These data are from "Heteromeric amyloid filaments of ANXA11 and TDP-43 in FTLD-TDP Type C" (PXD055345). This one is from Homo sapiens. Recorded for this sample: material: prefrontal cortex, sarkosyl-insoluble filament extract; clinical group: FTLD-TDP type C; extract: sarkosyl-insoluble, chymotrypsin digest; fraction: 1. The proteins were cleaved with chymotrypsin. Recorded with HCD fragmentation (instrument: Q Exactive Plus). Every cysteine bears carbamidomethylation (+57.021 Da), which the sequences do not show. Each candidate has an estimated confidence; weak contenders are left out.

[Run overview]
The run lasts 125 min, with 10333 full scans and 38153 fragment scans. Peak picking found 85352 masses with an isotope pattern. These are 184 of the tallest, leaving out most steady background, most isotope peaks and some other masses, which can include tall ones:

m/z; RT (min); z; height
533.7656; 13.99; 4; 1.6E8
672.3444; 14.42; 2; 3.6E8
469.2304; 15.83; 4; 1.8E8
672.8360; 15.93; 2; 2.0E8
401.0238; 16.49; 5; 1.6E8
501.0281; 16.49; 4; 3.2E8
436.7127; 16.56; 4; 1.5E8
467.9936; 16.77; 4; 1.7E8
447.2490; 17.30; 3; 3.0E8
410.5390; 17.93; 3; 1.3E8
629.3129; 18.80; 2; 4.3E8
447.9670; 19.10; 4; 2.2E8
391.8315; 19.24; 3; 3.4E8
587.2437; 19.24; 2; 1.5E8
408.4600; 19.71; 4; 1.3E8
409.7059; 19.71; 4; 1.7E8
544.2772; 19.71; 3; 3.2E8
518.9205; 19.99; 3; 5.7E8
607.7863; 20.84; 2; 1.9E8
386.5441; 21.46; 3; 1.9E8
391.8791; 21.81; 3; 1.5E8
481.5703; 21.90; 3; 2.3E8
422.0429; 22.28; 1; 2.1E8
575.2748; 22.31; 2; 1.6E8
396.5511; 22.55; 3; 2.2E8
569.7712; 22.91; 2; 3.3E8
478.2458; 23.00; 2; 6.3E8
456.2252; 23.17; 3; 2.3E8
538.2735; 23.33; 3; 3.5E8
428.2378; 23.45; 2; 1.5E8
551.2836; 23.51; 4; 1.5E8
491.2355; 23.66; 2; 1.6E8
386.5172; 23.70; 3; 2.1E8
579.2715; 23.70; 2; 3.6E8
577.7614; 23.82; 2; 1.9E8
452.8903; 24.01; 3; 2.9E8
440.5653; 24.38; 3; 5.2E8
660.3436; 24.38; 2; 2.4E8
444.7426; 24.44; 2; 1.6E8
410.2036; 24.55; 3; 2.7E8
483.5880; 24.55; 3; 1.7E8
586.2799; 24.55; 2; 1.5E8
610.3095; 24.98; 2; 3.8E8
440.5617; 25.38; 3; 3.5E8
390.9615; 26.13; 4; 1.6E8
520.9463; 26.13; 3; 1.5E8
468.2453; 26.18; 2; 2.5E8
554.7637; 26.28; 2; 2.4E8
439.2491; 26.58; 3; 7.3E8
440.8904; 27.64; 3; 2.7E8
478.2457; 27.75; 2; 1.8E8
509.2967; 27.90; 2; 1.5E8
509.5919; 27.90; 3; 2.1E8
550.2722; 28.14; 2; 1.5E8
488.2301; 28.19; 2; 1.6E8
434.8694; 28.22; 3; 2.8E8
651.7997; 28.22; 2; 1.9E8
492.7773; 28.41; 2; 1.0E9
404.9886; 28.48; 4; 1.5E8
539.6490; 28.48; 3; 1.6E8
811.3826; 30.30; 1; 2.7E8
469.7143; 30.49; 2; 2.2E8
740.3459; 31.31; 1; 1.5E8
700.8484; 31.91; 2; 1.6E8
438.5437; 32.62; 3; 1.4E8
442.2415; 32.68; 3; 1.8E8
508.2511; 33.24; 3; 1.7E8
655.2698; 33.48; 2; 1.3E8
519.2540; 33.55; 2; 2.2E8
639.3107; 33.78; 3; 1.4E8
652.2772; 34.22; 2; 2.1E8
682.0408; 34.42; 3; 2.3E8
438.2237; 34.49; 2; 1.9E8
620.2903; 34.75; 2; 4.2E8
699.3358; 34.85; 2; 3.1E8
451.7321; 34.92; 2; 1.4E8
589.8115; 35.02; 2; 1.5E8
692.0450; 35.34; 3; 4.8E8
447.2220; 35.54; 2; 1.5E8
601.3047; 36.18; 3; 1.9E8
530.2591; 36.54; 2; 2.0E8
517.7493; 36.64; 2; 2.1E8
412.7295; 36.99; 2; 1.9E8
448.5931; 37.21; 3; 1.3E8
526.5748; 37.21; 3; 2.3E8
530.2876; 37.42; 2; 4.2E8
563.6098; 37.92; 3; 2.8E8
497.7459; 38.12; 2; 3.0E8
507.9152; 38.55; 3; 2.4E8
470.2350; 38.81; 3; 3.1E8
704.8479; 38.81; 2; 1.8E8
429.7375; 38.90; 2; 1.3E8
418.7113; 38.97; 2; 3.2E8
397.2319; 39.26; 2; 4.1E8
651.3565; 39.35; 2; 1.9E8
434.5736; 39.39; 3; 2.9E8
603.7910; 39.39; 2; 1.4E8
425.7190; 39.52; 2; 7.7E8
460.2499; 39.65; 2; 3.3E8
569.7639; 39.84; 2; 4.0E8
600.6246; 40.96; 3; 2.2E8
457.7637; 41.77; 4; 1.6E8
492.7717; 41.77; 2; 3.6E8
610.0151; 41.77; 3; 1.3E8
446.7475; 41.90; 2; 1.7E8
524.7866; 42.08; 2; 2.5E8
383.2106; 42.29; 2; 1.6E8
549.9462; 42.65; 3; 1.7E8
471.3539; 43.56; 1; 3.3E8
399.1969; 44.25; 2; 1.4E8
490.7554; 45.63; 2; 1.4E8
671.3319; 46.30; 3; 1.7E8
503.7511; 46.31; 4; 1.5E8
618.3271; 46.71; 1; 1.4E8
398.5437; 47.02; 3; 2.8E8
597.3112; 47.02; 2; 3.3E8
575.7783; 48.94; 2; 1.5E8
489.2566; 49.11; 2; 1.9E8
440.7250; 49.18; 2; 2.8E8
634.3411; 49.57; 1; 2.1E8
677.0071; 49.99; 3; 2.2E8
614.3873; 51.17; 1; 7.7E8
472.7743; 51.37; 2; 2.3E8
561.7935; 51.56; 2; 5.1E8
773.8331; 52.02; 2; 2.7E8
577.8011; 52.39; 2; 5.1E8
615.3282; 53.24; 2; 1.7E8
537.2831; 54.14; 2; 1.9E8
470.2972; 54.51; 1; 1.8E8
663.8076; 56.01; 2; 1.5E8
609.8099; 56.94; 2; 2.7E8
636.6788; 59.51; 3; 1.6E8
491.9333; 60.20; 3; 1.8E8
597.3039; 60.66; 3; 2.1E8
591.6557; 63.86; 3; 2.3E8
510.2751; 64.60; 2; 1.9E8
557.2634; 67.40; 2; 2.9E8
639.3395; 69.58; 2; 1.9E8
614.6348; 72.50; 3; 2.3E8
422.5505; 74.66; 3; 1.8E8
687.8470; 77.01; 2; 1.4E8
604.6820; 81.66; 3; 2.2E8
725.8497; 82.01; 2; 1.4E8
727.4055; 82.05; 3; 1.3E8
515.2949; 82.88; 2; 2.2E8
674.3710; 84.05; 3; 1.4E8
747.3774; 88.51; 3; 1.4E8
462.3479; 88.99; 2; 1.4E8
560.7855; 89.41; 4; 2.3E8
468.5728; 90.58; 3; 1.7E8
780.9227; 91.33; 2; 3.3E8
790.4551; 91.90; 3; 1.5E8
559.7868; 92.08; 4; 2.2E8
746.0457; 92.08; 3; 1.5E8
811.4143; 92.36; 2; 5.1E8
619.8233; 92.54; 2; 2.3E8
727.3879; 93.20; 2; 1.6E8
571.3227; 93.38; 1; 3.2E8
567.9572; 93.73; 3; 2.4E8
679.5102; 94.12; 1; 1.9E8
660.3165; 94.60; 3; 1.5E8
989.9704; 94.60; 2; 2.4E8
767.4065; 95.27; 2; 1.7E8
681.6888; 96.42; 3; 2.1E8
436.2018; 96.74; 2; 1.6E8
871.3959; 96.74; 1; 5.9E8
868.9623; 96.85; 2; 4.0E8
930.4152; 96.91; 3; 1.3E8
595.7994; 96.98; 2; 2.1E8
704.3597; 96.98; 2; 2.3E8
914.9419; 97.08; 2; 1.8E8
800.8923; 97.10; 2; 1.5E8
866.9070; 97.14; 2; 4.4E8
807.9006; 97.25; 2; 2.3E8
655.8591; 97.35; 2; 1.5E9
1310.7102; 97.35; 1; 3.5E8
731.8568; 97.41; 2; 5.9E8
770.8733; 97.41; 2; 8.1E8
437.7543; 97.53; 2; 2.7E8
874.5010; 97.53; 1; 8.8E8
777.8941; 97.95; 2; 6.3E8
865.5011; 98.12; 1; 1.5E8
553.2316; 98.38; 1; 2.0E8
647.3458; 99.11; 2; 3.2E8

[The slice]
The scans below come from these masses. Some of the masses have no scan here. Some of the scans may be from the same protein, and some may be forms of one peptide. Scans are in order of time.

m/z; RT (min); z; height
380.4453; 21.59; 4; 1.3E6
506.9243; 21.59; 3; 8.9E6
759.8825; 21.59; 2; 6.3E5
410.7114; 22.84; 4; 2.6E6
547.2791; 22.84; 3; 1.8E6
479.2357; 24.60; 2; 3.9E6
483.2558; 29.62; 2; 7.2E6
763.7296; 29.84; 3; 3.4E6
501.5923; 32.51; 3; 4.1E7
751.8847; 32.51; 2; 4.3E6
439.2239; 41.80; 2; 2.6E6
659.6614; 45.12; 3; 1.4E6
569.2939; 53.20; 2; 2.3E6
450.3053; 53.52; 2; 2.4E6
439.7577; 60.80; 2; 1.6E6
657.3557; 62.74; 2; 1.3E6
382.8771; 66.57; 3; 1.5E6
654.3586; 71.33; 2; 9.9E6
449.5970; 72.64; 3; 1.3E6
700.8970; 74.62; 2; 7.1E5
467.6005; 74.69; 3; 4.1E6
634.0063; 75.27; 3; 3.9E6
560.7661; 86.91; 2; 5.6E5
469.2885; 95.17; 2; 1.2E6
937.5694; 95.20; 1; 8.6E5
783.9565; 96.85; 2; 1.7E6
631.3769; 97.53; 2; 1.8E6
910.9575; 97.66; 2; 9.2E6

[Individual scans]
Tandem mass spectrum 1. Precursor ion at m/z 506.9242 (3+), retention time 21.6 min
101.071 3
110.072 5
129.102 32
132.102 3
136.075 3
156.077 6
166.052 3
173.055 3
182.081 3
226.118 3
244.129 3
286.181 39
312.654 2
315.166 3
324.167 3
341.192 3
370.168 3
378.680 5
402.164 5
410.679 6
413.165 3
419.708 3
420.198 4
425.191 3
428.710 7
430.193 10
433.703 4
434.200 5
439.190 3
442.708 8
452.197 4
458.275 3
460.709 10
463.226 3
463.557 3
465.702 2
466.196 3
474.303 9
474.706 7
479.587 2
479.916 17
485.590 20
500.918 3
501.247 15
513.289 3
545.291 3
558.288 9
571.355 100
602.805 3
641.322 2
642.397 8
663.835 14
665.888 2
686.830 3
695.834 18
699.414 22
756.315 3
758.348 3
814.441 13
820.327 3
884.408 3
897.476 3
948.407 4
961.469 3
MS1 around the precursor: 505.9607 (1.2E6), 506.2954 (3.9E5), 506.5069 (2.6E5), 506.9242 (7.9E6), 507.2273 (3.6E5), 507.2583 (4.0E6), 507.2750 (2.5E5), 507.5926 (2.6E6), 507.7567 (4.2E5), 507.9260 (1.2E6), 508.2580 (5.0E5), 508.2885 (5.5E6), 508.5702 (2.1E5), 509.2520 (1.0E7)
Peak identities: 132.102 y_1+ | 474.303 y_4+ | 571.355 y_5+ | 286.181 y_5++ | 642.397 y_6+ | 699.414 y_7+ | 814.441 y_8+ | 961.469 y_9+ | 545.291 y_10++ | 602.805 y_11++ | 695.834 y_13++ | 315.166 b_3+ | 430.193 b_4+ | 558.288 b_5+ | 410.679 b_7++ | 439.190 b_8++ | 948.407 b_9+ | 474.706 b_9++ | 897.476 y_9-CH4SO+ | 513.289 y_10-CH4SO++ | 663.835 y_13-CH4SO++ | 686.830 y_13-H2O++ | 413.165 b_4-NH3+ | 641.322 b_6-CH4SO+ | 402.164 b_7-NH3++ | 884.408 b_9-CH4SO+ | 465.702 b_9-H2O++ | 466.196 b_9-NH3++ | 485.590 parent-CH4SO+++ | 500.918 parent-H2O+++ | 501.247 parent-NH3+++ | 173.055 DG internal | 226.118 GAP internal | 244.129 DK internal | 341.192 PSR internal
Call: KGEDKM(+15.99)DGAPSRVL
Certainty: very strong
Protein: Polypyrimidine tract-binding protein 2 (PTBP2, Q9UKA9)

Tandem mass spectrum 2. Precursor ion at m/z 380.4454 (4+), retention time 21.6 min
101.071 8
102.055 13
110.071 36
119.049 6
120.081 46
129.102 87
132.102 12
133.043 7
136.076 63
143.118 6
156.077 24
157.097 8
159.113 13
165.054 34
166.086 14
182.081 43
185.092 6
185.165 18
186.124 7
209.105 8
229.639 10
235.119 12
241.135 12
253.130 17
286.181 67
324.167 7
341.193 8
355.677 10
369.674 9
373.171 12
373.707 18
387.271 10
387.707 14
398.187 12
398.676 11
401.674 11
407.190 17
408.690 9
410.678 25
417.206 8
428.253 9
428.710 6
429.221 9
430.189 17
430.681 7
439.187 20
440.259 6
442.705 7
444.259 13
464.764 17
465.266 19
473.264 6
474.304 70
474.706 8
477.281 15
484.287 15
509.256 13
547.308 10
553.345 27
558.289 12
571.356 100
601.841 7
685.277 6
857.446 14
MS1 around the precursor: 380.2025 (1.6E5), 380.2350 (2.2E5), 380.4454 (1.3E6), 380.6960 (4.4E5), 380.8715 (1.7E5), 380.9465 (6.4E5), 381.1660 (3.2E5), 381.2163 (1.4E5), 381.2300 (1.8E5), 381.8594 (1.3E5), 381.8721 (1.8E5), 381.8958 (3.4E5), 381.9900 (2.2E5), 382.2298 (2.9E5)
The same neutral mass as scan 1, in a different charge state and at about the same time. Shared peaks include that scan's b_5+, b_7++, b_8++, b_9++, y_1+, y_4+, y_5+ and y_5++.
Peak identities: 132.102 y_1+ | 387.271 y_3+ | 474.304 y_4+ | 571.356 y_5+ | 286.181 y_5++ | 186.124 b_2+ | 430.189 b_4+ | 558.289 b_5+ | 410.678 b_7++ | 439.187 b_8++ | 474.706 b_9++ | 553.345 y_5-H2O+ | 401.674 b_7-H2O++ | 430.681 b_8-NH3++ | 341.193 PSR internal | 373.171 EDK internal | 440.259 PSRV internal | 102.055 immonium E
Call: KGEDKM(+15.99)DGAPSRVL
Certainty: very strong
Protein: Polypyrimidine tract-binding protein 2 (PTBP2, Q9UKA9)

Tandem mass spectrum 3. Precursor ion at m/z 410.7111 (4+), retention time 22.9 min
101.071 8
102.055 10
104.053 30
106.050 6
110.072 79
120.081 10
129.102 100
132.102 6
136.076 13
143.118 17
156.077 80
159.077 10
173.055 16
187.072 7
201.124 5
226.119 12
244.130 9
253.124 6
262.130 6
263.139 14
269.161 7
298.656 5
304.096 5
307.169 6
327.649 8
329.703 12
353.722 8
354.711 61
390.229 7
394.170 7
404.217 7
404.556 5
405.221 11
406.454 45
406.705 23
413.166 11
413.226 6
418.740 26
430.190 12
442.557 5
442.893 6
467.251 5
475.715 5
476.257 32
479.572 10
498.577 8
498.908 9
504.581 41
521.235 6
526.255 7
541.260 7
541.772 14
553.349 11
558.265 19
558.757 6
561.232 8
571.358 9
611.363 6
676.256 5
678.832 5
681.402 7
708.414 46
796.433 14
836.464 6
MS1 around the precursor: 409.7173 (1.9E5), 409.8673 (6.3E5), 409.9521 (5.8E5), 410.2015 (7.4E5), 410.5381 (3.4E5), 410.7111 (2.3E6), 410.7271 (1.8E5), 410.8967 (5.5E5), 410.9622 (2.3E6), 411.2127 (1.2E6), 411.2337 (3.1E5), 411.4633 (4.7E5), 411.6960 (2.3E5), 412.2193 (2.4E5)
Peak identities: 156.077 y_1+ | 269.161 y_2+ | 611.363 y_5+ | 708.414 y_6+ | 354.711 y_6++ | 390.229 y_7++ | 836.464 y_8+ | 418.740 y_8++ | 476.257 y_9++ | 541.772 y_10++ | 404.217 y_11+++ | 442.557 y_12+++ | 504.581 y_14+++ | 430.190 b_4+ | 558.757 b_11++ | 467.251 y_9-H2O++ | 413.166 b_4-NH3+ | 541.260 b_5-NH3+ | 394.170 b_7-NH3++ | 406.454 parent-NH3++++ | 159.077 GE-CO internal | 173.055 DG internal | 187.072 GE internal | 226.119 GAP internal | 244.130 DK internal | 304.096 MDG internal | 553.349 PSRVL internal | 102.055 immonium E | 104.053 immonium M | 110.072 immonium H | 406.705 parent-NH3++++ M+1 | 442.893 y_12+++ M+1
Call: KGEDKMDGAPSRVLH
Certainty: very strong
Protein: Polypyrimidine tract-binding protein 2 (PTBP2, Q9UKA9)

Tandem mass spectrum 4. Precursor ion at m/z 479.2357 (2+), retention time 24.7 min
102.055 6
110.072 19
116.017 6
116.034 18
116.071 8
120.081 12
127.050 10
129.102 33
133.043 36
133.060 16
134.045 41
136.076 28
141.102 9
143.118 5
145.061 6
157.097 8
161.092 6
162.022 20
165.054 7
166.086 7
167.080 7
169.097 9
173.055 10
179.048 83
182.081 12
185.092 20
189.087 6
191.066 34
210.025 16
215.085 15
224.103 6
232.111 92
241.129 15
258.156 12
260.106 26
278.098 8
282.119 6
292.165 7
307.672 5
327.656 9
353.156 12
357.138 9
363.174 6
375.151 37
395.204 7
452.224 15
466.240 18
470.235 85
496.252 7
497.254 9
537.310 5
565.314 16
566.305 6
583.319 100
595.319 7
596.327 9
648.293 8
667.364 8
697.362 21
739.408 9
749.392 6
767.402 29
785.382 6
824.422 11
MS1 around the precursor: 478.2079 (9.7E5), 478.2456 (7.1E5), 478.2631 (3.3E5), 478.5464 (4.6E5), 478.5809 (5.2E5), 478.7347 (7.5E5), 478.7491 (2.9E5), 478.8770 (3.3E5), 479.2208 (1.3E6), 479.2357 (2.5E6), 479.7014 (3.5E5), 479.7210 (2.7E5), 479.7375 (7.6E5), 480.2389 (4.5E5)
Peak identities: 134.045 y_1+ | 191.066 y_2+ | 278.098 y_3+ | 375.151 y_4+ | 258.156 b_2+ | 470.235 b_4+ | 583.319 b_5+ | 292.165 b_5++ | 767.402 b_7+ | 824.422 b_8+ | 116.034 y_1-H2O+ | 173.055 y_2-H2O+ | 357.138 y_4-H2O+ | 241.129 b_2-NH3+ | 452.224 b_4-H2O+ | 565.314 b_5-H2O+ | 749.392 b_7-H2O+ | 739.408 a_7+
Call: TRPDLPSGD
Certainty: very strong
Protein: Polypyrimidine tract-binding protein 2 (PTBP2, Q9UKA9) (or a close relative)

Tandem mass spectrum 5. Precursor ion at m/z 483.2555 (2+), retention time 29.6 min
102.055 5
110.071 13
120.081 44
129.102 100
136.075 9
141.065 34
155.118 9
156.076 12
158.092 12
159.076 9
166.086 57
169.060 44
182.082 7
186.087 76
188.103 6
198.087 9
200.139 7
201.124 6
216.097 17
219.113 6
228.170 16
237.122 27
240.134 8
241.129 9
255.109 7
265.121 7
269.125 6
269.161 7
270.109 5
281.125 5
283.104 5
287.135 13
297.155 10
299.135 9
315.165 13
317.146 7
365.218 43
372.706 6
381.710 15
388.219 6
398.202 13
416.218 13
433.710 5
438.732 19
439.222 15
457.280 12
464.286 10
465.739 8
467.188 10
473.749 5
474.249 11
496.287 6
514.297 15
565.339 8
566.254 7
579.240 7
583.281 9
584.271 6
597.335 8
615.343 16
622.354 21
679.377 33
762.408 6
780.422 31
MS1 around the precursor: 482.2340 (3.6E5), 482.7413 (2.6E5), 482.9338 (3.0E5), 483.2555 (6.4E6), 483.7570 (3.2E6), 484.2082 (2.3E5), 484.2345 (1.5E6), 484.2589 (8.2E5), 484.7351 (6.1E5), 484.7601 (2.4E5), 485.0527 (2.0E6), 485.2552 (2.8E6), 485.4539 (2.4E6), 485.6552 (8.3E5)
Peak identities: 166.086 y_1+ | 237.122 y_2+ | 365.218 y_3+ | 464.286 y_4+ | 565.339 y_5+ | 622.354 y_6+ | 679.377 y_7+ | 780.422 y_8+ | 186.087 b_2+ | 287.135 b_3+ | 219.113 y_2-H2O+ | 762.408 y_8-H2O+ | 381.710 y_8-H2O++ | 438.732 y_9-H2O++ | 439.222 y_9-NH3++ | 169.060 b_2-NH3+ | 269.125 b_3-H2O+ | 270.109 b_3-NH3+ | 583.281 b_7-H2O+ | 584.271 b_7-NH3+ | 158.092 a_2+ | 474.249 parent-H2O++ | 141.065 TG-H2O internal | 159.076 TG internal | 188.103 NT-CO internal | 198.087 NT-H2O internal | 200.139 KA internal | 201.124 TV internal | 216.097 NT internal | 228.170 VK internal | 315.165 GGTV internal | 317.146 TGGT internal | 120.081 immonium F
Call: ANTGGTVKAF
Certainty: very strong
Protein: Polypyrimidine tract-binding protein 2 (PTBP2, Q9UKA9)

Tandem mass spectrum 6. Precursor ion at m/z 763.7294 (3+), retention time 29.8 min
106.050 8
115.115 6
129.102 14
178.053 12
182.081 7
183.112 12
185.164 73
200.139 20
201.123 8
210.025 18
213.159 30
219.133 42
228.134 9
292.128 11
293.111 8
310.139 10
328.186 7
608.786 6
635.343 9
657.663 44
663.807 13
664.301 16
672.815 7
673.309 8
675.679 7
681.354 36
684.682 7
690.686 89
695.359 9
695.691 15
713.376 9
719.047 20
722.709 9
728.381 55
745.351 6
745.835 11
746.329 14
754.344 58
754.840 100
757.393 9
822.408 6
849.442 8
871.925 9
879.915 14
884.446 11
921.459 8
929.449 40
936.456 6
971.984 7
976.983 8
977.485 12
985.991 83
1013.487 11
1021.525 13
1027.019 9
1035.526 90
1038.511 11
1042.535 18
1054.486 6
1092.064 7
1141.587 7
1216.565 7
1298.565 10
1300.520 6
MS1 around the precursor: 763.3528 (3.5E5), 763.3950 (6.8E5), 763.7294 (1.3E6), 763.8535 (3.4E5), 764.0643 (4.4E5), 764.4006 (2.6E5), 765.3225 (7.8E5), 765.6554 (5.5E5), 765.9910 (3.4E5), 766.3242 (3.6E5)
Peak identities: nothing assigned
Call: unknown

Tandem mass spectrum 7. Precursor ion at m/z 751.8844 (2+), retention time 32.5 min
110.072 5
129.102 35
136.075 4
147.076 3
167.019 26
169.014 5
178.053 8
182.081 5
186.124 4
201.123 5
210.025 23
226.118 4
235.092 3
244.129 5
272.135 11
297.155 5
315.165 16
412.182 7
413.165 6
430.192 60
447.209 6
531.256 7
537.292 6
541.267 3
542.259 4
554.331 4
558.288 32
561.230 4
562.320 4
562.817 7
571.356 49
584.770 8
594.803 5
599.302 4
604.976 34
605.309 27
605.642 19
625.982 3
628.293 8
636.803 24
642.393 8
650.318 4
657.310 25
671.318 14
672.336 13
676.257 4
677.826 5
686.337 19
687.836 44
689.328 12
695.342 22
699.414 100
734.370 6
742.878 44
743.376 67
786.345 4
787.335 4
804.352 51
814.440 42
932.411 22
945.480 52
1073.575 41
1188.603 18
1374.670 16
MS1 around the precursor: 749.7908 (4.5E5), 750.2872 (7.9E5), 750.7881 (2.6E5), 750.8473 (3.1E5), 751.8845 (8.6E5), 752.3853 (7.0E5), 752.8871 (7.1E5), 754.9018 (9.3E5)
Relative to scan 1, this peptide measures about 16.00 Da lighter. Shared peaks include scan 1's b_3+, b_4+, b_5+, y_5+, y_6+, y_7+ and y_8+. Shifted by that mass, divided by the ion's charge: scan 1's b_9+ to 932.411, y_9+ to 945.480, y_10++ to 537.292, y_11++ to 594.803, y_13++ to 687.836.
Peak identities: 571.356 y_5+ | 642.393 y_6+ | 699.414 y_7+ | 814.440 y_8+ | 945.480 y_9+ | 1073.575 y_10+ | 537.292 y_10++ | 1188.603 y_11+ | 594.803 y_11++ | 1374.670 y_13+ | 687.836 y_13++ | 186.124 b_2+ | 315.165 b_3+ | 430.192 b_4+ | 558.288 b_5+ | 689.328 b_6+ | 804.352 b_7+ | 932.411 b_9+ | 636.803 b_12++ | 686.337 b_13++ | 554.331 y_5-NH3+ | 650.318 y_12-H2O++ | 297.155 b_3-H2O+ | 412.182 b_4-H2O+ | 413.165 b_4-NH3+ | 541.267 b_5-NH3+ | 671.318 b_6-H2O+ | 786.345 b_7-H2O+ | 787.335 b_7-NH3+ | 628.293 b_12-NH3++ | 677.826 b_13-NH3++ | 742.878 parent-H2O++ | 743.376 parent-NH3++ | 226.118 GAP internal | 244.129 DK internal
Call: KGEDKMDGAPSRVL
Certainty: very strong
Protein: Polypyrimidine tract-binding protein 2 (PTBP2, Q9UKA9)

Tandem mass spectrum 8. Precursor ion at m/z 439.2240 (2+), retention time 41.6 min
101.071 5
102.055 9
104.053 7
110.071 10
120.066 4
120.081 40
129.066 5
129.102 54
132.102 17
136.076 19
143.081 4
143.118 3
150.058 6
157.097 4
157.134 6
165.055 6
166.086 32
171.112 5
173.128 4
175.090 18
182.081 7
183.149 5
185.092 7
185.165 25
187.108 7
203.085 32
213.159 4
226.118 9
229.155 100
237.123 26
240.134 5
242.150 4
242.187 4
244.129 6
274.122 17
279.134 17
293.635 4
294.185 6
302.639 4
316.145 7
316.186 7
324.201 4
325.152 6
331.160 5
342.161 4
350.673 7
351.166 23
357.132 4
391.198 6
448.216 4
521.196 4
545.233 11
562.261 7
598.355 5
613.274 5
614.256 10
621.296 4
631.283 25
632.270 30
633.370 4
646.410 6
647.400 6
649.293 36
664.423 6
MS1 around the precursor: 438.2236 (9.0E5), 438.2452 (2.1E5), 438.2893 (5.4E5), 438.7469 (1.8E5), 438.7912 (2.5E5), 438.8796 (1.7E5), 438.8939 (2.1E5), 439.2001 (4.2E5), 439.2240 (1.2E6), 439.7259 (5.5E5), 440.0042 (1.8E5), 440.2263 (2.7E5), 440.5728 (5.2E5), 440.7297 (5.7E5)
Peak identities: 132.102 y_1+ | 229.155 y_2+ | 316.186 y_3+ | 244.129 b_2+ | 391.198 b_3+ | 448.216 b_4+ | 562.261 b_5+ | 649.293 b_6+ | 325.152 b_6++ | 226.118 b_2-H2O+ | 545.233 b_5-NH3+ | 631.283 b_6-H2O+ | 632.270 b_6-NH3+ | 316.145 b_6-H2O++ | 621.296 a_6+ | 120.081 immonium F
Call: KDFGNSPL
Certainty: very strong
Protein: Polypyrimidine tract-binding protein 2 (PTBP2, Q9UKA9)

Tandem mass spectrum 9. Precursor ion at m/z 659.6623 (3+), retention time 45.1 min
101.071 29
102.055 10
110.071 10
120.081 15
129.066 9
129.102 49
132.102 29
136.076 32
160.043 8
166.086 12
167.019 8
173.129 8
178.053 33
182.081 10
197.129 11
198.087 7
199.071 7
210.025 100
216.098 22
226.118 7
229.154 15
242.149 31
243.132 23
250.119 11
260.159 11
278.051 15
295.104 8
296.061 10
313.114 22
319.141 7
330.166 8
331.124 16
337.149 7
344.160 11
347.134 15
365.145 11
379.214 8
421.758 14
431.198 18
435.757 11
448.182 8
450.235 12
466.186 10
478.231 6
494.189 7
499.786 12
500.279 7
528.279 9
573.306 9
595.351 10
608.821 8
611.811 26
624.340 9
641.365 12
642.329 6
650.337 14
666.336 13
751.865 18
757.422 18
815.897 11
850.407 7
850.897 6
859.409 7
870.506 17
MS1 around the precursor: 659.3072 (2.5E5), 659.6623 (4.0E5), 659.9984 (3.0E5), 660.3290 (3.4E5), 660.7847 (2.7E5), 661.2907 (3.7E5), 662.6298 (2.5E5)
Peak identities: 132.102 y_1+ | 260.159 y_2+ | 573.306 b_5+ | 757.422 b_7+ | 379.214 b_7++ | 870.506 b_8+ | 435.757 b_8++ | 499.786 b_9++ | 608.821 b_11++ | 666.336 b_12++ | 751.865 b_14++ | 815.897 b_15++ | 859.409 b_16++ | 242.149 y_2-H2O+ | 243.132 y_2-NH3+ | 330.166 y_3-NH3+ | 226.118 b_2-NH3+ | 850.407 b_16-H2O++ | 850.897 b_16-NH3++ | 101.071 immonium Q
Call: NKKDSALIQM(+15.99)ADGNQSQL
Certainty: very strong
Protein: Polypyrimidine tract-binding protein 2 (PTBP2, Q9UKA9)

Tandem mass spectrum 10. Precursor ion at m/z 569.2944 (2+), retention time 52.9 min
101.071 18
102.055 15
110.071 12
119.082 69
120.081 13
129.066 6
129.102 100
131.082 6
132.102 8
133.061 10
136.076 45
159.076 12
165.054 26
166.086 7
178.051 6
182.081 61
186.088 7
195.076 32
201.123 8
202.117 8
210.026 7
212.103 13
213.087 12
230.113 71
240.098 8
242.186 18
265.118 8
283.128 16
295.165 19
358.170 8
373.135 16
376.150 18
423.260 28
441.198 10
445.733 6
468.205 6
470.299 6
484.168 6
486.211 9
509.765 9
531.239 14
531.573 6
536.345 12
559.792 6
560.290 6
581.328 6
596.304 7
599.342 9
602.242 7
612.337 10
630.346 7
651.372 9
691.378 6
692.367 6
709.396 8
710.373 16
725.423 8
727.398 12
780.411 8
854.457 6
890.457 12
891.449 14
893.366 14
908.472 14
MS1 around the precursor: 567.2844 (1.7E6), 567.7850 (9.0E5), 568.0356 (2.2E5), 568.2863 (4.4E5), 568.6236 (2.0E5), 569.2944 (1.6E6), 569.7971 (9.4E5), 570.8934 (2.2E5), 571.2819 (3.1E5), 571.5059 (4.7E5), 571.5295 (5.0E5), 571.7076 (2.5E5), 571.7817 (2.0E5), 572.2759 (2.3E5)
Peak identities: 182.081 y_1+ | 295.165 y_2+ | 423.260 y_3+ | 536.345 y_4+ | 651.372 y_5+ | 780.411 y_6+ | 908.472 y_7+ | 230.113 b_2+ | 358.170 b_3+ | 602.242 b_5+ | 890.457 y_7-H2O+ | 891.449 y_7-NH3+ | 445.733 y_7-H2O++ | 509.765 y_8-H2O++ | 212.103 b_2-H2O+ | 213.087 b_2-NH3+ | 202.117 a_2+ | 560.290 parent-H2O++ | 373.135 QED internal | 470.299 DIKL internal | 101.071 immonium Q | 102.055 immonium E | 136.076 immonium Y
Call: TQQEDIKLY
Certainty: very strong
Protein: Exocyst complex component 4 (EXOC4, Q96A65)

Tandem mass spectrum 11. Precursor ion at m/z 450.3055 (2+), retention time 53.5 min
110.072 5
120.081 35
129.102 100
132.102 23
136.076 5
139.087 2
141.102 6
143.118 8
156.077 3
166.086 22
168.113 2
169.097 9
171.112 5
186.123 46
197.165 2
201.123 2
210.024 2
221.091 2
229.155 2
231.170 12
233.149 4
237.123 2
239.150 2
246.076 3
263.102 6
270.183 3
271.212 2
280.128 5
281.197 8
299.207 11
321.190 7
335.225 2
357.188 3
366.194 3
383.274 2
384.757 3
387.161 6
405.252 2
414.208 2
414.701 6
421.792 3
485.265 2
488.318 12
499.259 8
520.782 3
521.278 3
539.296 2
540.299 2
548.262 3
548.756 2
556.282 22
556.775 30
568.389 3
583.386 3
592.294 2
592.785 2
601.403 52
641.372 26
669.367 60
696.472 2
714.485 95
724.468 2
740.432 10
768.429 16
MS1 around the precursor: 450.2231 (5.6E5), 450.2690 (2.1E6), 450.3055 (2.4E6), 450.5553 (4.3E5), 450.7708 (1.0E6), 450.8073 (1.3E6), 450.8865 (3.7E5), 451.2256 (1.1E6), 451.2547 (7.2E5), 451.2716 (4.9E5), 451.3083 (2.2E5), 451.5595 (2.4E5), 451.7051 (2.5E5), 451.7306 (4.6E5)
Peak identities: 132.102 y_1+ | 233.149 y_2+ | 488.318 y_4+ | 601.403 y_5+ | 714.485 y_6+ | 421.792 y_7++ | 186.123 b_2+ | 299.207 b_3+ | 568.389 b_5+ | 384.757 b_7++ | 583.386 y_5-H2O+ | 696.472 y_6-H2O+ | 168.113 b_2-H2O+ | 169.097 b_2-NH3+ | 281.197 b_3-H2O+ | 271.212 a_3+ | 383.274 IIR internal
Call: GKIIRVTL
Certainty: very strong
Protein: Polypyrimidine tract-binding protein 2 (PTBP2, Q9UKA9)

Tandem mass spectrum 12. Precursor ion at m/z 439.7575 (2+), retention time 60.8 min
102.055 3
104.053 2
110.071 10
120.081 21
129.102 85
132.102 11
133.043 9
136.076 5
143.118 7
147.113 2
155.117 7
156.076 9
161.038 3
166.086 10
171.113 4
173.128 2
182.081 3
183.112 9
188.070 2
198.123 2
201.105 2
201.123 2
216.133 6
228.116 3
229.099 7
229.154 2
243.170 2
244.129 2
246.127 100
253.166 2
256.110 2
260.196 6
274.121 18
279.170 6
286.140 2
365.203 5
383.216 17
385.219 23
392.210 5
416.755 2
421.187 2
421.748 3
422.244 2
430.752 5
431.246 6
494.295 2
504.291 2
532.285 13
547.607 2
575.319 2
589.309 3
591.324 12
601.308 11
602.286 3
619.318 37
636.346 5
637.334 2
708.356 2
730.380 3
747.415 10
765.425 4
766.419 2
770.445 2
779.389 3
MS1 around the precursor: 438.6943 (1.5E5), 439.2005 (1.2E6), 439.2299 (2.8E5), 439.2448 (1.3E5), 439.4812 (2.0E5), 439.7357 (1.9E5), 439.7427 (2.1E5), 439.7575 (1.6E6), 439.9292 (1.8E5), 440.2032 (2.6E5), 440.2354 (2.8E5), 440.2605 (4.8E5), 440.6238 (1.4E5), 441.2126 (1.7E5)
Peak identities: 132.102 y_1+ | 260.196 y_2+ | 494.295 y_4+ | 385.219 b_3+ | 532.285 b_4+ | 619.318 b_5+ | 747.415 b_6+ | 243.170 y_2-NH3+ | 253.166 b_2-NH3+ | 601.308 b_5-H2O+ | 602.286 b_5-NH3+ | 730.380 b_6-NH3+ | 365.203 b_6-H2O++ | 504.291 a_4+ | 591.324 a_5+ | 430.752 parent-H2O++ | 431.246 parent-NH3++ | 120.081 immonium F
Call: RIDFSKL
Certainty: strong
Other candidates: LRDFSKL (very weak)
Protein: Polypyrimidine tract-binding protein 2 (PTBP2, Q9UKA9) (or a close relative)

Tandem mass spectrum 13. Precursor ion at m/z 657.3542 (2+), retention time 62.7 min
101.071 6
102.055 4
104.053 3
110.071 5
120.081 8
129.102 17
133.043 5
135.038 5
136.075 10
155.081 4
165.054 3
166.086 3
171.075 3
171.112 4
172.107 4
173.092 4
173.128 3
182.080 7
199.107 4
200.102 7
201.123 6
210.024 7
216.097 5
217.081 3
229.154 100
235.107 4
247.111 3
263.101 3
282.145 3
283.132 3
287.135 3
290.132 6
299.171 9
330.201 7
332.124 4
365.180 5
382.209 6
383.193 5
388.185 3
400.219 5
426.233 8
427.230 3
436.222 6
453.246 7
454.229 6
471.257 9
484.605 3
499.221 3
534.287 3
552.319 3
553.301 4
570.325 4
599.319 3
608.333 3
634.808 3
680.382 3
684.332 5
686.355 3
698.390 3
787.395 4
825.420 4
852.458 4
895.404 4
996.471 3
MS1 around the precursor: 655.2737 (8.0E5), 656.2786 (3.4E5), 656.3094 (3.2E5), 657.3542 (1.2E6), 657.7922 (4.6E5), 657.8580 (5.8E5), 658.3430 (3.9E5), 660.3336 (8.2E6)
Peak identities: 229.154 y_2+ | 330.201 y_3+ | 200.102 b_2+ | 299.171 b_3+ | 400.219 b_4+ | 471.257 b_5+ | 570.325 b_6+ | 698.390 b_7+ | 426.233 y_4-H2O+ | 282.145 b_3-NH3+ | 382.209 b_4-H2O+ | 383.193 b_4-NH3+ | 453.246 b_5-H2O+ | 454.229 b_5-NH3+ | 552.319 b_6-H2O+ | 553.301 b_6-NH3+ | 852.458 b_9-H2O+ | 101.071 a_1+ | 172.107 a_2+ | 155.081 TA-H2O internal | 171.112 AV internal | 173.092 TA internal | 173.128 VT-CO internal | 199.107 TP internal | 201.123 VT internal | 216.097 NT internal | 287.135 TAN internal | 388.185 TANT internal
Call: QAVTAVQTANTPL
Certainty: very strong
Protein: Polypyrimidine tract-binding protein 2 (PTBP2, Q9UKA9)

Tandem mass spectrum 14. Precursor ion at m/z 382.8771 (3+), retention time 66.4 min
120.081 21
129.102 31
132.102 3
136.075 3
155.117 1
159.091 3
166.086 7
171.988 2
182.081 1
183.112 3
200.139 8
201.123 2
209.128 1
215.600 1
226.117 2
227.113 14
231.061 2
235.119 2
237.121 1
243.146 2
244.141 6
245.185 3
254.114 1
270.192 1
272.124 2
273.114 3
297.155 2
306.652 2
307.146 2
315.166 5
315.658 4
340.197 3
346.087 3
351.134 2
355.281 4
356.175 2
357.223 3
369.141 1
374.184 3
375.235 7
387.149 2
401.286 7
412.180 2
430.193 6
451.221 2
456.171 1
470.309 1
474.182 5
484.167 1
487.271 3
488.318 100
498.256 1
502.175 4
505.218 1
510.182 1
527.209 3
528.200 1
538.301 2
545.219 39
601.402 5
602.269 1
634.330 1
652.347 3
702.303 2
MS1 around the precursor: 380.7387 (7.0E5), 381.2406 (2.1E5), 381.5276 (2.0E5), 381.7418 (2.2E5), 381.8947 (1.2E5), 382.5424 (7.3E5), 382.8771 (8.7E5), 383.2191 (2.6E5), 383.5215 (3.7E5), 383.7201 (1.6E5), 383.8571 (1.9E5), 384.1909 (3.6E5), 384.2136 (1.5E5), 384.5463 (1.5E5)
Peak identities: 132.102 y_1+ | 245.185 y_2+ | 401.286 y_3+ | 488.318 y_4+ | 601.402 y_5+ | 200.139 b_2+ | 315.166 b_3+ | 430.193 b_4+ | 215.600 b_4++ | 545.219 b_5+ | 273.114 b_5++ | 451.221 b_8++ | 470.309 y_4-H2O+ | 183.112 b_2-NH3+ | 297.155 b_3-H2O+ | 412.180 b_4-H2O+ | 527.209 b_5-H2O+ | 201.123 IS internal | 231.061 DD internal | 244.141 SR internal | 270.192 RL internal | 346.087 DDD internal | 357.223 ISR internal | 474.182 KDDD internal
Call: AKDDDISRLL via the M+1 peak
Certainty: very strong
Protein: Exocyst complex component 4 (EXOC4, Q96A65)

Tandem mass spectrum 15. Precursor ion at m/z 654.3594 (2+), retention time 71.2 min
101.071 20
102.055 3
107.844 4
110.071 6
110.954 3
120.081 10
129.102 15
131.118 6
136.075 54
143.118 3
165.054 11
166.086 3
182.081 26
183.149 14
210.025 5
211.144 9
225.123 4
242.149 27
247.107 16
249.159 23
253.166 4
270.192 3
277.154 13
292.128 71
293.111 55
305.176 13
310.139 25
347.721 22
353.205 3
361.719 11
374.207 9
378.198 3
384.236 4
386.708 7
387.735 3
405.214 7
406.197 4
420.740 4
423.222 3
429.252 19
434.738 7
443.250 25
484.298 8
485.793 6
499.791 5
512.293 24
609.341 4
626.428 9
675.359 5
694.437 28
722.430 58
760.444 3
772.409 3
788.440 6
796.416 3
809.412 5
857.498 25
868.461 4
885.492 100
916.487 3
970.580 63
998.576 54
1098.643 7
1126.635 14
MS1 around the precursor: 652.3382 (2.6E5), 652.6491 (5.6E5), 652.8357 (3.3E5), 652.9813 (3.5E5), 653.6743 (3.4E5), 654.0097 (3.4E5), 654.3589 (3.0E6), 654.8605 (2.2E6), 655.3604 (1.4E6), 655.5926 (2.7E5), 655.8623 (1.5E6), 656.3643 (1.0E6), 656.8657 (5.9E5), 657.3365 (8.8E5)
Peak identities: 182.081 y_1+ | 310.139 y_2+ | 423.222 y_3+ | 796.416 y_6+ | 270.192 b_2+ | 384.236 b_3+ | 512.293 b_4+ | 609.341 b_5+ | 305.176 b_5++ | 722.430 b_6+ | 361.719 b_6++ | 885.492 b_7+ | 443.250 b_7++ | 998.576 b_8+ | 499.791 b_8++ | 1126.635 b_9+ | 292.128 y_2-H2O+ | 293.111 y_2-NH3+ | 405.214 y_3-H2O+ | 406.197 y_3-NH3+ | 253.166 b_2-NH3+ | 353.205 b_6-NH3++ | 868.461 b_7-NH3+ | 434.738 b_7-NH3++ | 484.298 a_4+ | 694.437 a_6+ | 857.498 a_7+ | 970.580 a_8+ | 1098.643 a_9+ | 183.149 PI-CO internal | 211.144 PI internal | 242.149 IQ internal | 249.159 IY-CO internal | 277.154 IY internal | 374.207 PIY internal | 101.071 immonium Q | 136.075 immonium Y
Call: LRNQPIYIQY
Certainty: very strong
Protein: Polypyrimidine tract-binding protein 2 (PTBP2, Q9UKA9)

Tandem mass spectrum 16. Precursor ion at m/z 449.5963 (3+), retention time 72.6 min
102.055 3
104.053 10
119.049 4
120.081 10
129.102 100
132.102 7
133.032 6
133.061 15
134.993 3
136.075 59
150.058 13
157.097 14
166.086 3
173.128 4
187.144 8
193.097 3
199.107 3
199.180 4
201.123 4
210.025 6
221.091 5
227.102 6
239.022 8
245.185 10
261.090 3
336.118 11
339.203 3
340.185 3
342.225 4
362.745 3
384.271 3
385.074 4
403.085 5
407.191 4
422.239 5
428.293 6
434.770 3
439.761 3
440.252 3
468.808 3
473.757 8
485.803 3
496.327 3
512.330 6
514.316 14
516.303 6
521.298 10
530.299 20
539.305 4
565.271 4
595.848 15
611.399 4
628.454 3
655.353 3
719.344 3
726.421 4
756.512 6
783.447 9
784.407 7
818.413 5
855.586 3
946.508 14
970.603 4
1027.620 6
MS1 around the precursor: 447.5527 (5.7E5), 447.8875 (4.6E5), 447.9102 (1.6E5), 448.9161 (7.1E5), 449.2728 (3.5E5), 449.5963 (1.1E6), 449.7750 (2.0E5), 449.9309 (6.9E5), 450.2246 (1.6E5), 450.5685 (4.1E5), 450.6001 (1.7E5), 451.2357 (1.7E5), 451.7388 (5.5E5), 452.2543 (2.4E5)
Peak identities: 132.102 y_1+ | 245.185 y_2+ | 187.144 y_3++ | 628.454 y_5+ | 756.512 y_6+ | 855.586 y_7+ | 428.293 y_7++ | 970.603 y_8+ | 485.803 y_8++ | 1027.620 y_9+ | 514.316 y_9++ | 595.848 y_10++ | 157.097 b_2+ | 719.344 b_7+ | 129.102 a_2+ | 193.097 YG-CO internal | 221.091 YG internal | 336.118 YGD internal | 384.271 RVK internal | 512.330 QRVK internal | 136.075 immonium Y
Call: GVYGDVQRVKIL
Certainty: very strong
Protein: Polypyrimidine tract-binding protein 2 (PTBP2, Q9UKA9) (or a close relative)

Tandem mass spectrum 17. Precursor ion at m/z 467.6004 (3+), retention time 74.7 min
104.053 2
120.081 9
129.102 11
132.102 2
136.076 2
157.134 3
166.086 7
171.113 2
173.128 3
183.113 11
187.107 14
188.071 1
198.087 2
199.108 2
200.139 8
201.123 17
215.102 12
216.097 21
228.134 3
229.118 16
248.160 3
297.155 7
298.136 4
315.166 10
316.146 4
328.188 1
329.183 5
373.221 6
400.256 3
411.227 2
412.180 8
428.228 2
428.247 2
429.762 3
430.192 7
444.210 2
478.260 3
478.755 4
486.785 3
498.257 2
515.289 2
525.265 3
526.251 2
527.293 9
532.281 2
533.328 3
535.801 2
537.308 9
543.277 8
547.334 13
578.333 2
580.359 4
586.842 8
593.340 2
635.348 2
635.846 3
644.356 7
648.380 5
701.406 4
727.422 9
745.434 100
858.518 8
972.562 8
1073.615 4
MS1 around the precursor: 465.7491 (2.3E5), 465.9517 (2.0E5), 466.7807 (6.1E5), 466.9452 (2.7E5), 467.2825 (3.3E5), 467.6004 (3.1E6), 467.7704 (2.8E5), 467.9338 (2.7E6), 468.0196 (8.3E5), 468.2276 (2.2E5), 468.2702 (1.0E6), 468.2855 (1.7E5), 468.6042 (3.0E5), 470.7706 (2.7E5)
Peak identities: 166.086 y_1+ | 547.334 y_4+ | 648.380 y_5+ | 745.434 y_6+ | 373.221 y_6++ | 858.518 y_7+ | 429.762 y_7++ | 972.562 y_8+ | 486.785 y_8++ | 1073.615 y_9+ | 537.308 y_9++ | 586.842 y_10++ | 644.356 y_11++ | 229.118 b_2+ | 328.188 b_3+ | 543.277 b_5+ | 727.422 y_6-H2O+ | 578.333 y_10-NH3++ | 635.348 y_11-H2O++ | 635.846 y_11-NH3++ | 411.227 b_4-H2O+ | 525.265 b_5-H2O+ | 526.251 b_5-NH3+ | 201.123 a_2+ | 171.113 PT-CO internal | 187.107 DV-CO internal | 198.087 TN-H2O internal | 199.108 PT internal | 200.139 NL-CO internal | 215.102 DV internal | 216.097 TN internal | 228.134 NL internal | 297.155 VTN-H2O internal | 315.166 VTN internal | 329.183 TNL internal | 428.247 VTNL internal | 430.192 DVTN internal | 580.359 PTPRK internal | 120.081 immonium F
Call: IDVTNLPTPRKF
Certainty: very strong
Protein: Exocyst complex component 4 (EXOC4, Q96A65)

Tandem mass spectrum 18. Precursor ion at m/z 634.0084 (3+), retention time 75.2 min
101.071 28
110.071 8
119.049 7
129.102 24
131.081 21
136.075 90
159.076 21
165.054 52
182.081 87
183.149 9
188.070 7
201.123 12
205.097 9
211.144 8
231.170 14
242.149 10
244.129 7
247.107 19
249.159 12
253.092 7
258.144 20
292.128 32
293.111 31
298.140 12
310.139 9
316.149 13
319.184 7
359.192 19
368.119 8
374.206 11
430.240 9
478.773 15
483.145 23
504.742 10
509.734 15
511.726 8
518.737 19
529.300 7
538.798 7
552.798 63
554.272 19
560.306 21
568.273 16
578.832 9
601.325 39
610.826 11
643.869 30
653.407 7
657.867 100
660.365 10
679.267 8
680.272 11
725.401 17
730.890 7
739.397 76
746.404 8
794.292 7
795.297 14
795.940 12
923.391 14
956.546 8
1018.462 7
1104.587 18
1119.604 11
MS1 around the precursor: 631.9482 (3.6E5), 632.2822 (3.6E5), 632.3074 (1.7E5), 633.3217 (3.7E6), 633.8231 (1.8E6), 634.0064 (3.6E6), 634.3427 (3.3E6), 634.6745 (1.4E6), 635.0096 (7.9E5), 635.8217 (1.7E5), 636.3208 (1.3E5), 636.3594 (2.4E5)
Against scan 15, the neutral mass is about 592.30 Da heavier. The peaks in common include that scan's y_1+ and y_2+. Shifted by that mass, divided by the ion's charge: scan 15's b_4+ to 1104.587 (b_10+ here), b_5++ to 601.325 (b_11++ here), b_6++ to 657.867 (b_12++ here), b_7++ to 739.397 (b_13++ here), b_8++ to 795.940 (b_14++ here).
Peak identities: 182.081 y_1+ | 310.139 y_2+ | 159.076 b_2+ | 258.144 b_3+ | 359.192 b_4+ | 1104.587 b_10+ | 552.798 b_10++ | 601.325 b_11++ | 657.867 b_12++ | 739.397 b_13++ | 795.940 b_14++ | 292.128 y_2-H2O+ | 293.111 y_2-NH3+ | 568.273 y_4-H2O+ | 730.890 b_13-NH3++ | 131.081 a_2+ | 183.149 PI-CO internal | 201.123 VT internal | 211.144 PI internal | 242.149 IQ internal | 374.206 PIY internal | 746.404 PHLRNQ internal | 101.071 immonium Q | 110.071 immonium H | 136.075 immonium Y
Call: SAVTPHLRNQPIYIQY
Certainty: very strong
Protein: Polypyrimidine tract-binding protein 2 (PTBP2, Q9UKA9)
Another precursor seems to contribute: DDHDPVDKIVL/2 at m/z 633.32, with 231.170 y_2+ | 368.119 b_3+ | 483.145 b_4+ | 679.267 b_6+ | 794.292 b_7+

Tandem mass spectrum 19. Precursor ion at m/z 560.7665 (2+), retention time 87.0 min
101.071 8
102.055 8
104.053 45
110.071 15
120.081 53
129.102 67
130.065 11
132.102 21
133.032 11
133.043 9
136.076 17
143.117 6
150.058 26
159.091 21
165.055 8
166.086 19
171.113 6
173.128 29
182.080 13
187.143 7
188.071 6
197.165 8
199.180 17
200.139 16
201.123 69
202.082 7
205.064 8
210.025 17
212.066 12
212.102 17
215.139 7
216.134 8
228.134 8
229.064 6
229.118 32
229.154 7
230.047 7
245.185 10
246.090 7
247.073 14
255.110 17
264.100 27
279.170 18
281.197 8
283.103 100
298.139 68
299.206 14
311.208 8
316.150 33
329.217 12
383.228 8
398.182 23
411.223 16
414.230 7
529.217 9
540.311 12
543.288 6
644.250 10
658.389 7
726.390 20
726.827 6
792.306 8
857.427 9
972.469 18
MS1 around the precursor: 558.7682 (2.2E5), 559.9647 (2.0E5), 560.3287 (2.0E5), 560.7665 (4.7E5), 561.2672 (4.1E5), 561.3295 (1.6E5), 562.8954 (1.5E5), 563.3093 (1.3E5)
Peak identities: 150.058 y_1+ | 264.100 y_2+ | 792.306 y_6+ | 216.134 b_2+ | 329.217 b_3+ | 540.311 b_5+ | 726.390 b_6+ | 857.427 b_7+ | 246.090 y_2-H2O+ | 247.073 y_2-NH3+ | 311.208 b_3-H2O+ | 104.053 immonium M | 159.091 immonium W
Call: KSLPNWMNM
Certainty: very strong
Protein: Exocyst complex component 4 (EXOC4, Q96A65)

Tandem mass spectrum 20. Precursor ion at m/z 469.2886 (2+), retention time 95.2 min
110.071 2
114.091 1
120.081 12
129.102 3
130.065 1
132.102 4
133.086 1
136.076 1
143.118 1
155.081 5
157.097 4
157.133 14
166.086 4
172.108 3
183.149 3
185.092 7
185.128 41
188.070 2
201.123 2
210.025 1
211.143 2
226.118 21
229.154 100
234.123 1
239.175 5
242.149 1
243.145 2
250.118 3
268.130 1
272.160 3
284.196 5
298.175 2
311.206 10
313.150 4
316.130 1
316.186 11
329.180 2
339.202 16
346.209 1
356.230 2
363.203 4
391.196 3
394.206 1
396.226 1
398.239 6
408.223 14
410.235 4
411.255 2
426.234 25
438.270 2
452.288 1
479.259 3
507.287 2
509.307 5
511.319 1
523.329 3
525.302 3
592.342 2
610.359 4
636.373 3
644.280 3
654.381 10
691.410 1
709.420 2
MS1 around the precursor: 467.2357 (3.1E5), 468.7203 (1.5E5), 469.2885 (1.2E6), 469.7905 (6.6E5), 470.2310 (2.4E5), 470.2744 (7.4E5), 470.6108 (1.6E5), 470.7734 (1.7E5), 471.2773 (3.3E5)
Peak identities: 132.102 y_1+ | 229.154 y_2+ | 316.186 y_3+ | 654.381 y_7+ | 185.128 b_2+ | 284.196 b_3+ | 438.270 b_5+ | 509.307 b_6+ | 709.420 b_8+ | 114.091 y_1-H2O+ | 211.143 y_2-H2O+ | 298.175 y_3-H2O+ | 411.255 y_4-H2O+ | 636.373 y_7-H2O+ | 691.410 b_8-H2O+ | 157.133 a_2+ | 155.081 PG internal | 157.097 SP-CO internal | 185.092 SP internal | 201.123 LS internal | 226.118 PGA internal | 242.149 GAL internal | 272.160 ALS internal | 329.180 GALS internal | 339.202 PGAL internal | 426.234 PGALS internal
Call: LAVPGALSPL
Certainty: very strong
Protein: Polypyrimidine tract-binding protein 2 (PTBP2, Q9UKA9)

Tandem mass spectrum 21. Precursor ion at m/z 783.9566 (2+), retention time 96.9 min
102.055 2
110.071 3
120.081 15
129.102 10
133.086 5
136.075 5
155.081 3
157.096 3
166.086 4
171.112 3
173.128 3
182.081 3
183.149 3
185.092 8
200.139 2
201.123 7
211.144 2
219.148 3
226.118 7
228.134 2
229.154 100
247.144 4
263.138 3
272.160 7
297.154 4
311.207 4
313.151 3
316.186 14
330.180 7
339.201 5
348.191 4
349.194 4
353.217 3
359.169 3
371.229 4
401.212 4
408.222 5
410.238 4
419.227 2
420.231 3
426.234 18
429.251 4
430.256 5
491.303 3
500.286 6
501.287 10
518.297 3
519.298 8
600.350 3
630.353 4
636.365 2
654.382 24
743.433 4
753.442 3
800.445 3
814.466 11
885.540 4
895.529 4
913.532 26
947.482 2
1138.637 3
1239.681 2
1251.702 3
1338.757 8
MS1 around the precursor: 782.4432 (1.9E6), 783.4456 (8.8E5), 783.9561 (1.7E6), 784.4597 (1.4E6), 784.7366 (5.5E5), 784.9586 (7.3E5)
Compared with scan 20, this peptide measures about 629.34 Da heavier. Recurring here: scan 20's y_2+, y_3+ and y_7+. Shifted by that mass: scan 20's b_2+ to 814.466 (b_8+ here), b_3+ to 913.532 (b_9+ here), b_6+ to 1138.637 (b_12+ here), b_8+ to 1338.757 (b_14+ here).
Peak identities: 229.154 y_2+ | 316.186 y_3+ | 654.382 y_7+ | 753.442 y_8+ | 200.139 b_2+ | 743.433 b_7+ | 814.466 b_8+ | 913.532 b_9+ | 1138.637 b_12+ | 1338.757 b_14+ | 211.144 y_2-H2O+ | 636.365 y_7-H2O+ | 895.529 b_9-H2O+ | 885.540 a_9+ | 155.081 PG internal | 157.096 SP-CO internal | 171.112 AV internal | 173.128 SL-CO internal | 185.092 SP internal | 201.123 SL internal | 226.118 PGA internal | 272.160 ALS internal | 339.201 PGAL internal | 426.234 PGALS internal | 102.055 immonium E
Call: AKETSLLAVPGALSPL
Certainty: very strong
Protein: Polypyrimidine tract-binding protein 2 (PTBP2, Q9UKA9)

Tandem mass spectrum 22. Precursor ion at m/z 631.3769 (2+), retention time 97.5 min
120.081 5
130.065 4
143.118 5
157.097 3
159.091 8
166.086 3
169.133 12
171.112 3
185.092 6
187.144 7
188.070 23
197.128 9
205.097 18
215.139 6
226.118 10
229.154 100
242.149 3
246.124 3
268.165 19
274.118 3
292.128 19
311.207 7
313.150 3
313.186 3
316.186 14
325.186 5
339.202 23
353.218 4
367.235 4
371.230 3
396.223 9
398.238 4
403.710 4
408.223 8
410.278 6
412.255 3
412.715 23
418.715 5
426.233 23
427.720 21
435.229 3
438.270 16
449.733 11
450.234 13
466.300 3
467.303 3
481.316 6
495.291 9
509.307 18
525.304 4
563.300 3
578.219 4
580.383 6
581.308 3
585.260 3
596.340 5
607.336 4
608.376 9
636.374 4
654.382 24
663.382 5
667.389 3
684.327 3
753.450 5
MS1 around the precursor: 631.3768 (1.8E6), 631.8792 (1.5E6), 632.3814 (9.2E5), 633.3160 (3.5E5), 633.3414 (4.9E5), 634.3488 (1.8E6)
Peak identities: 229.154 y_2+ | 316.186 y_3+ | 654.382 y_7+ | 753.450 y_8+ | 171.112 b_2+ | 268.165 b_3+ | 367.235 b_4+ | 438.270 b_5+ | 509.307 b_6+ | 608.376 b_7+ | 636.374 y_7-H2O+ | 143.118 a_2+ | 410.278 a_5+ | 481.316 a_6+ | 580.383 a_7+ | 226.118 PGA internal | 242.149 VAA internal | 325.186 AVPG internal | 339.202 PVAA internal | 426.233 PGALS internal
Call: GLPVAAVPGALSPL
Certainty: very strong
Protein: a variant or close relative of Polypyrimidine tract-binding protein 2 (PTBP2, Q9UKA9)

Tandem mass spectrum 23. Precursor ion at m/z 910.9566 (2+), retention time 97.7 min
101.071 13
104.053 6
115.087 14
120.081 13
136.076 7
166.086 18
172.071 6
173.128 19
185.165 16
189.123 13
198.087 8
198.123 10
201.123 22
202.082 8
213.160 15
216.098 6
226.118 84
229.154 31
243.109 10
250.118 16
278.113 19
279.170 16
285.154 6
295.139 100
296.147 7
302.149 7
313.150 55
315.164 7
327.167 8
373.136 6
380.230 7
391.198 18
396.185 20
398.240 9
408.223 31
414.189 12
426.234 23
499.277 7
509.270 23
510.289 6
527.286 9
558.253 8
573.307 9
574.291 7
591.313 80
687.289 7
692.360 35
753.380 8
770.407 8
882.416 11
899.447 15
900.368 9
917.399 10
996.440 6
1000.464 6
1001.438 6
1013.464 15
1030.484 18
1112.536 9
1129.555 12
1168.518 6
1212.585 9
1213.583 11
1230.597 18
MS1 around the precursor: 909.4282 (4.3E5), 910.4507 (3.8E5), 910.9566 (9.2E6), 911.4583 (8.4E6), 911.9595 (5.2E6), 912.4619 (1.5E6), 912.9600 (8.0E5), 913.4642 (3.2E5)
Peak identities: 166.086 y_1+ | 279.170 y_2+ | 591.313 y_5+ | 692.360 y_6+ | 213.160 b_2+ | 770.407 b_7+ | 899.447 b_8+ | 1030.484 b_9+ | 1129.555 b_10+ | 1230.597 b_11+ | 573.307 y_5-H2O+ | 574.291 y_5-NH3+ | 510.289 b_5-NH3+ | 753.380 b_7-NH3+ | 882.416 b_8-NH3+ | 1013.464 b_9-NH3+ | 1112.536 b_10-NH3+ | 1212.585 b_11-H2O+ | 1213.583 b_11-NH3+ | 185.165 a_2+ | 295.139 PQS-H2O internal | 313.150 PQS internal | 315.164 SNL internal | 327.167 TPQ internal | 373.136 NEE internal | 426.234 VTPQ internal | 101.071 immonium Q | 104.053 immonium M | 120.081 immonium F
Call: LVSNLNEEMVTPQSLF
Certainty: very strong
Protein: Polypyrimidine tract-binding protein 2 (PTBP2, Q9UKA9)

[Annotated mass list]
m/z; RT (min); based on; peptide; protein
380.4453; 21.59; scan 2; KGEDKM(+15.99)DGAPSRVL; PTBP2
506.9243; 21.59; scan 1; KGEDKM(+15.99)DGAPSRVL; PTBP2
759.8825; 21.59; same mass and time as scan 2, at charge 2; KGEDKM(+15.99)DGAPSRVL; PTBP2
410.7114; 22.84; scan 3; KGEDKMDGAPSRVLH; PTBP2
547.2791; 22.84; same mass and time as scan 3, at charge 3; KGEDKMDGAPSRVLH; PTBP2
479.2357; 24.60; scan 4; TRPDLPSGD; PTBP2 (or a close relative)
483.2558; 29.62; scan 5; ANTGGTVKAF; PTBP2
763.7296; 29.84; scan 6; unassigned; -
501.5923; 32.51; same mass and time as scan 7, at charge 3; KGEDKMDGAPSRVL; PTBP2
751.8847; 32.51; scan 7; KGEDKMDGAPSRVL; PTBP2
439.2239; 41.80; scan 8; KDFGNSPL; PTBP2
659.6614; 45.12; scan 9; NKKDSALIQM(+15.99)ADGNQSQL; PTBP2
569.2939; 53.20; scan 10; TQQEDIKLY; EXOC4
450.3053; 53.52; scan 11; GKIIRVTL; PTBP2
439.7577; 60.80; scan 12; RIDFSKL; PTBP2 (or a close relative)
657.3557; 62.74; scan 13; QAVTAVQTANTPL; PTBP2
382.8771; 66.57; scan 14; AKDDDISRLL via the M+1 peak; EXOC4
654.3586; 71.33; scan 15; LRNQPIYIQY; PTBP2
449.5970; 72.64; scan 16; GVYGDVQRVKIL; PTBP2 (or a close relative)
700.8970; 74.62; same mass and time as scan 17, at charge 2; IDVTNLPTPRKF; EXOC4
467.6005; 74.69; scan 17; IDVTNLPTPRKF; EXOC4
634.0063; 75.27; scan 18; SAVTPHLRNQPIYIQY; PTBP2
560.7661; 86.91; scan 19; KSLPNWMNM; EXOC4
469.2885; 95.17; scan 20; LAVPGALSPL; PTBP2
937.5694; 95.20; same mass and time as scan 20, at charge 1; LAVPGALSPL; PTBP2
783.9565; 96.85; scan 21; AKETSLLAVPGALSPL; PTBP2
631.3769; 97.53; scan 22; GLPVAAVPGALSPL; a variant or close relative of PTBP2
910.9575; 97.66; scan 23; LVSNLNEEMVTPQSLF; PTBP2

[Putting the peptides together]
- Scans 1, 2, 3, 4, 5, 7, 8, 9, 11, 12, 13, 15, 16, 18, 20, 21, 22 and 23: 16 peptides of Polypyrimidine tract-binding protein 2 (PTBP2, Q9UKA9) or of its close relatives.
- Scans 10, 14, 17 and 19: 4 peptides of Exocyst complex component 4 (EXOC4, Q96A65). These scans cover residues 230-241, 372-380 and 640-658 of its 974 residues.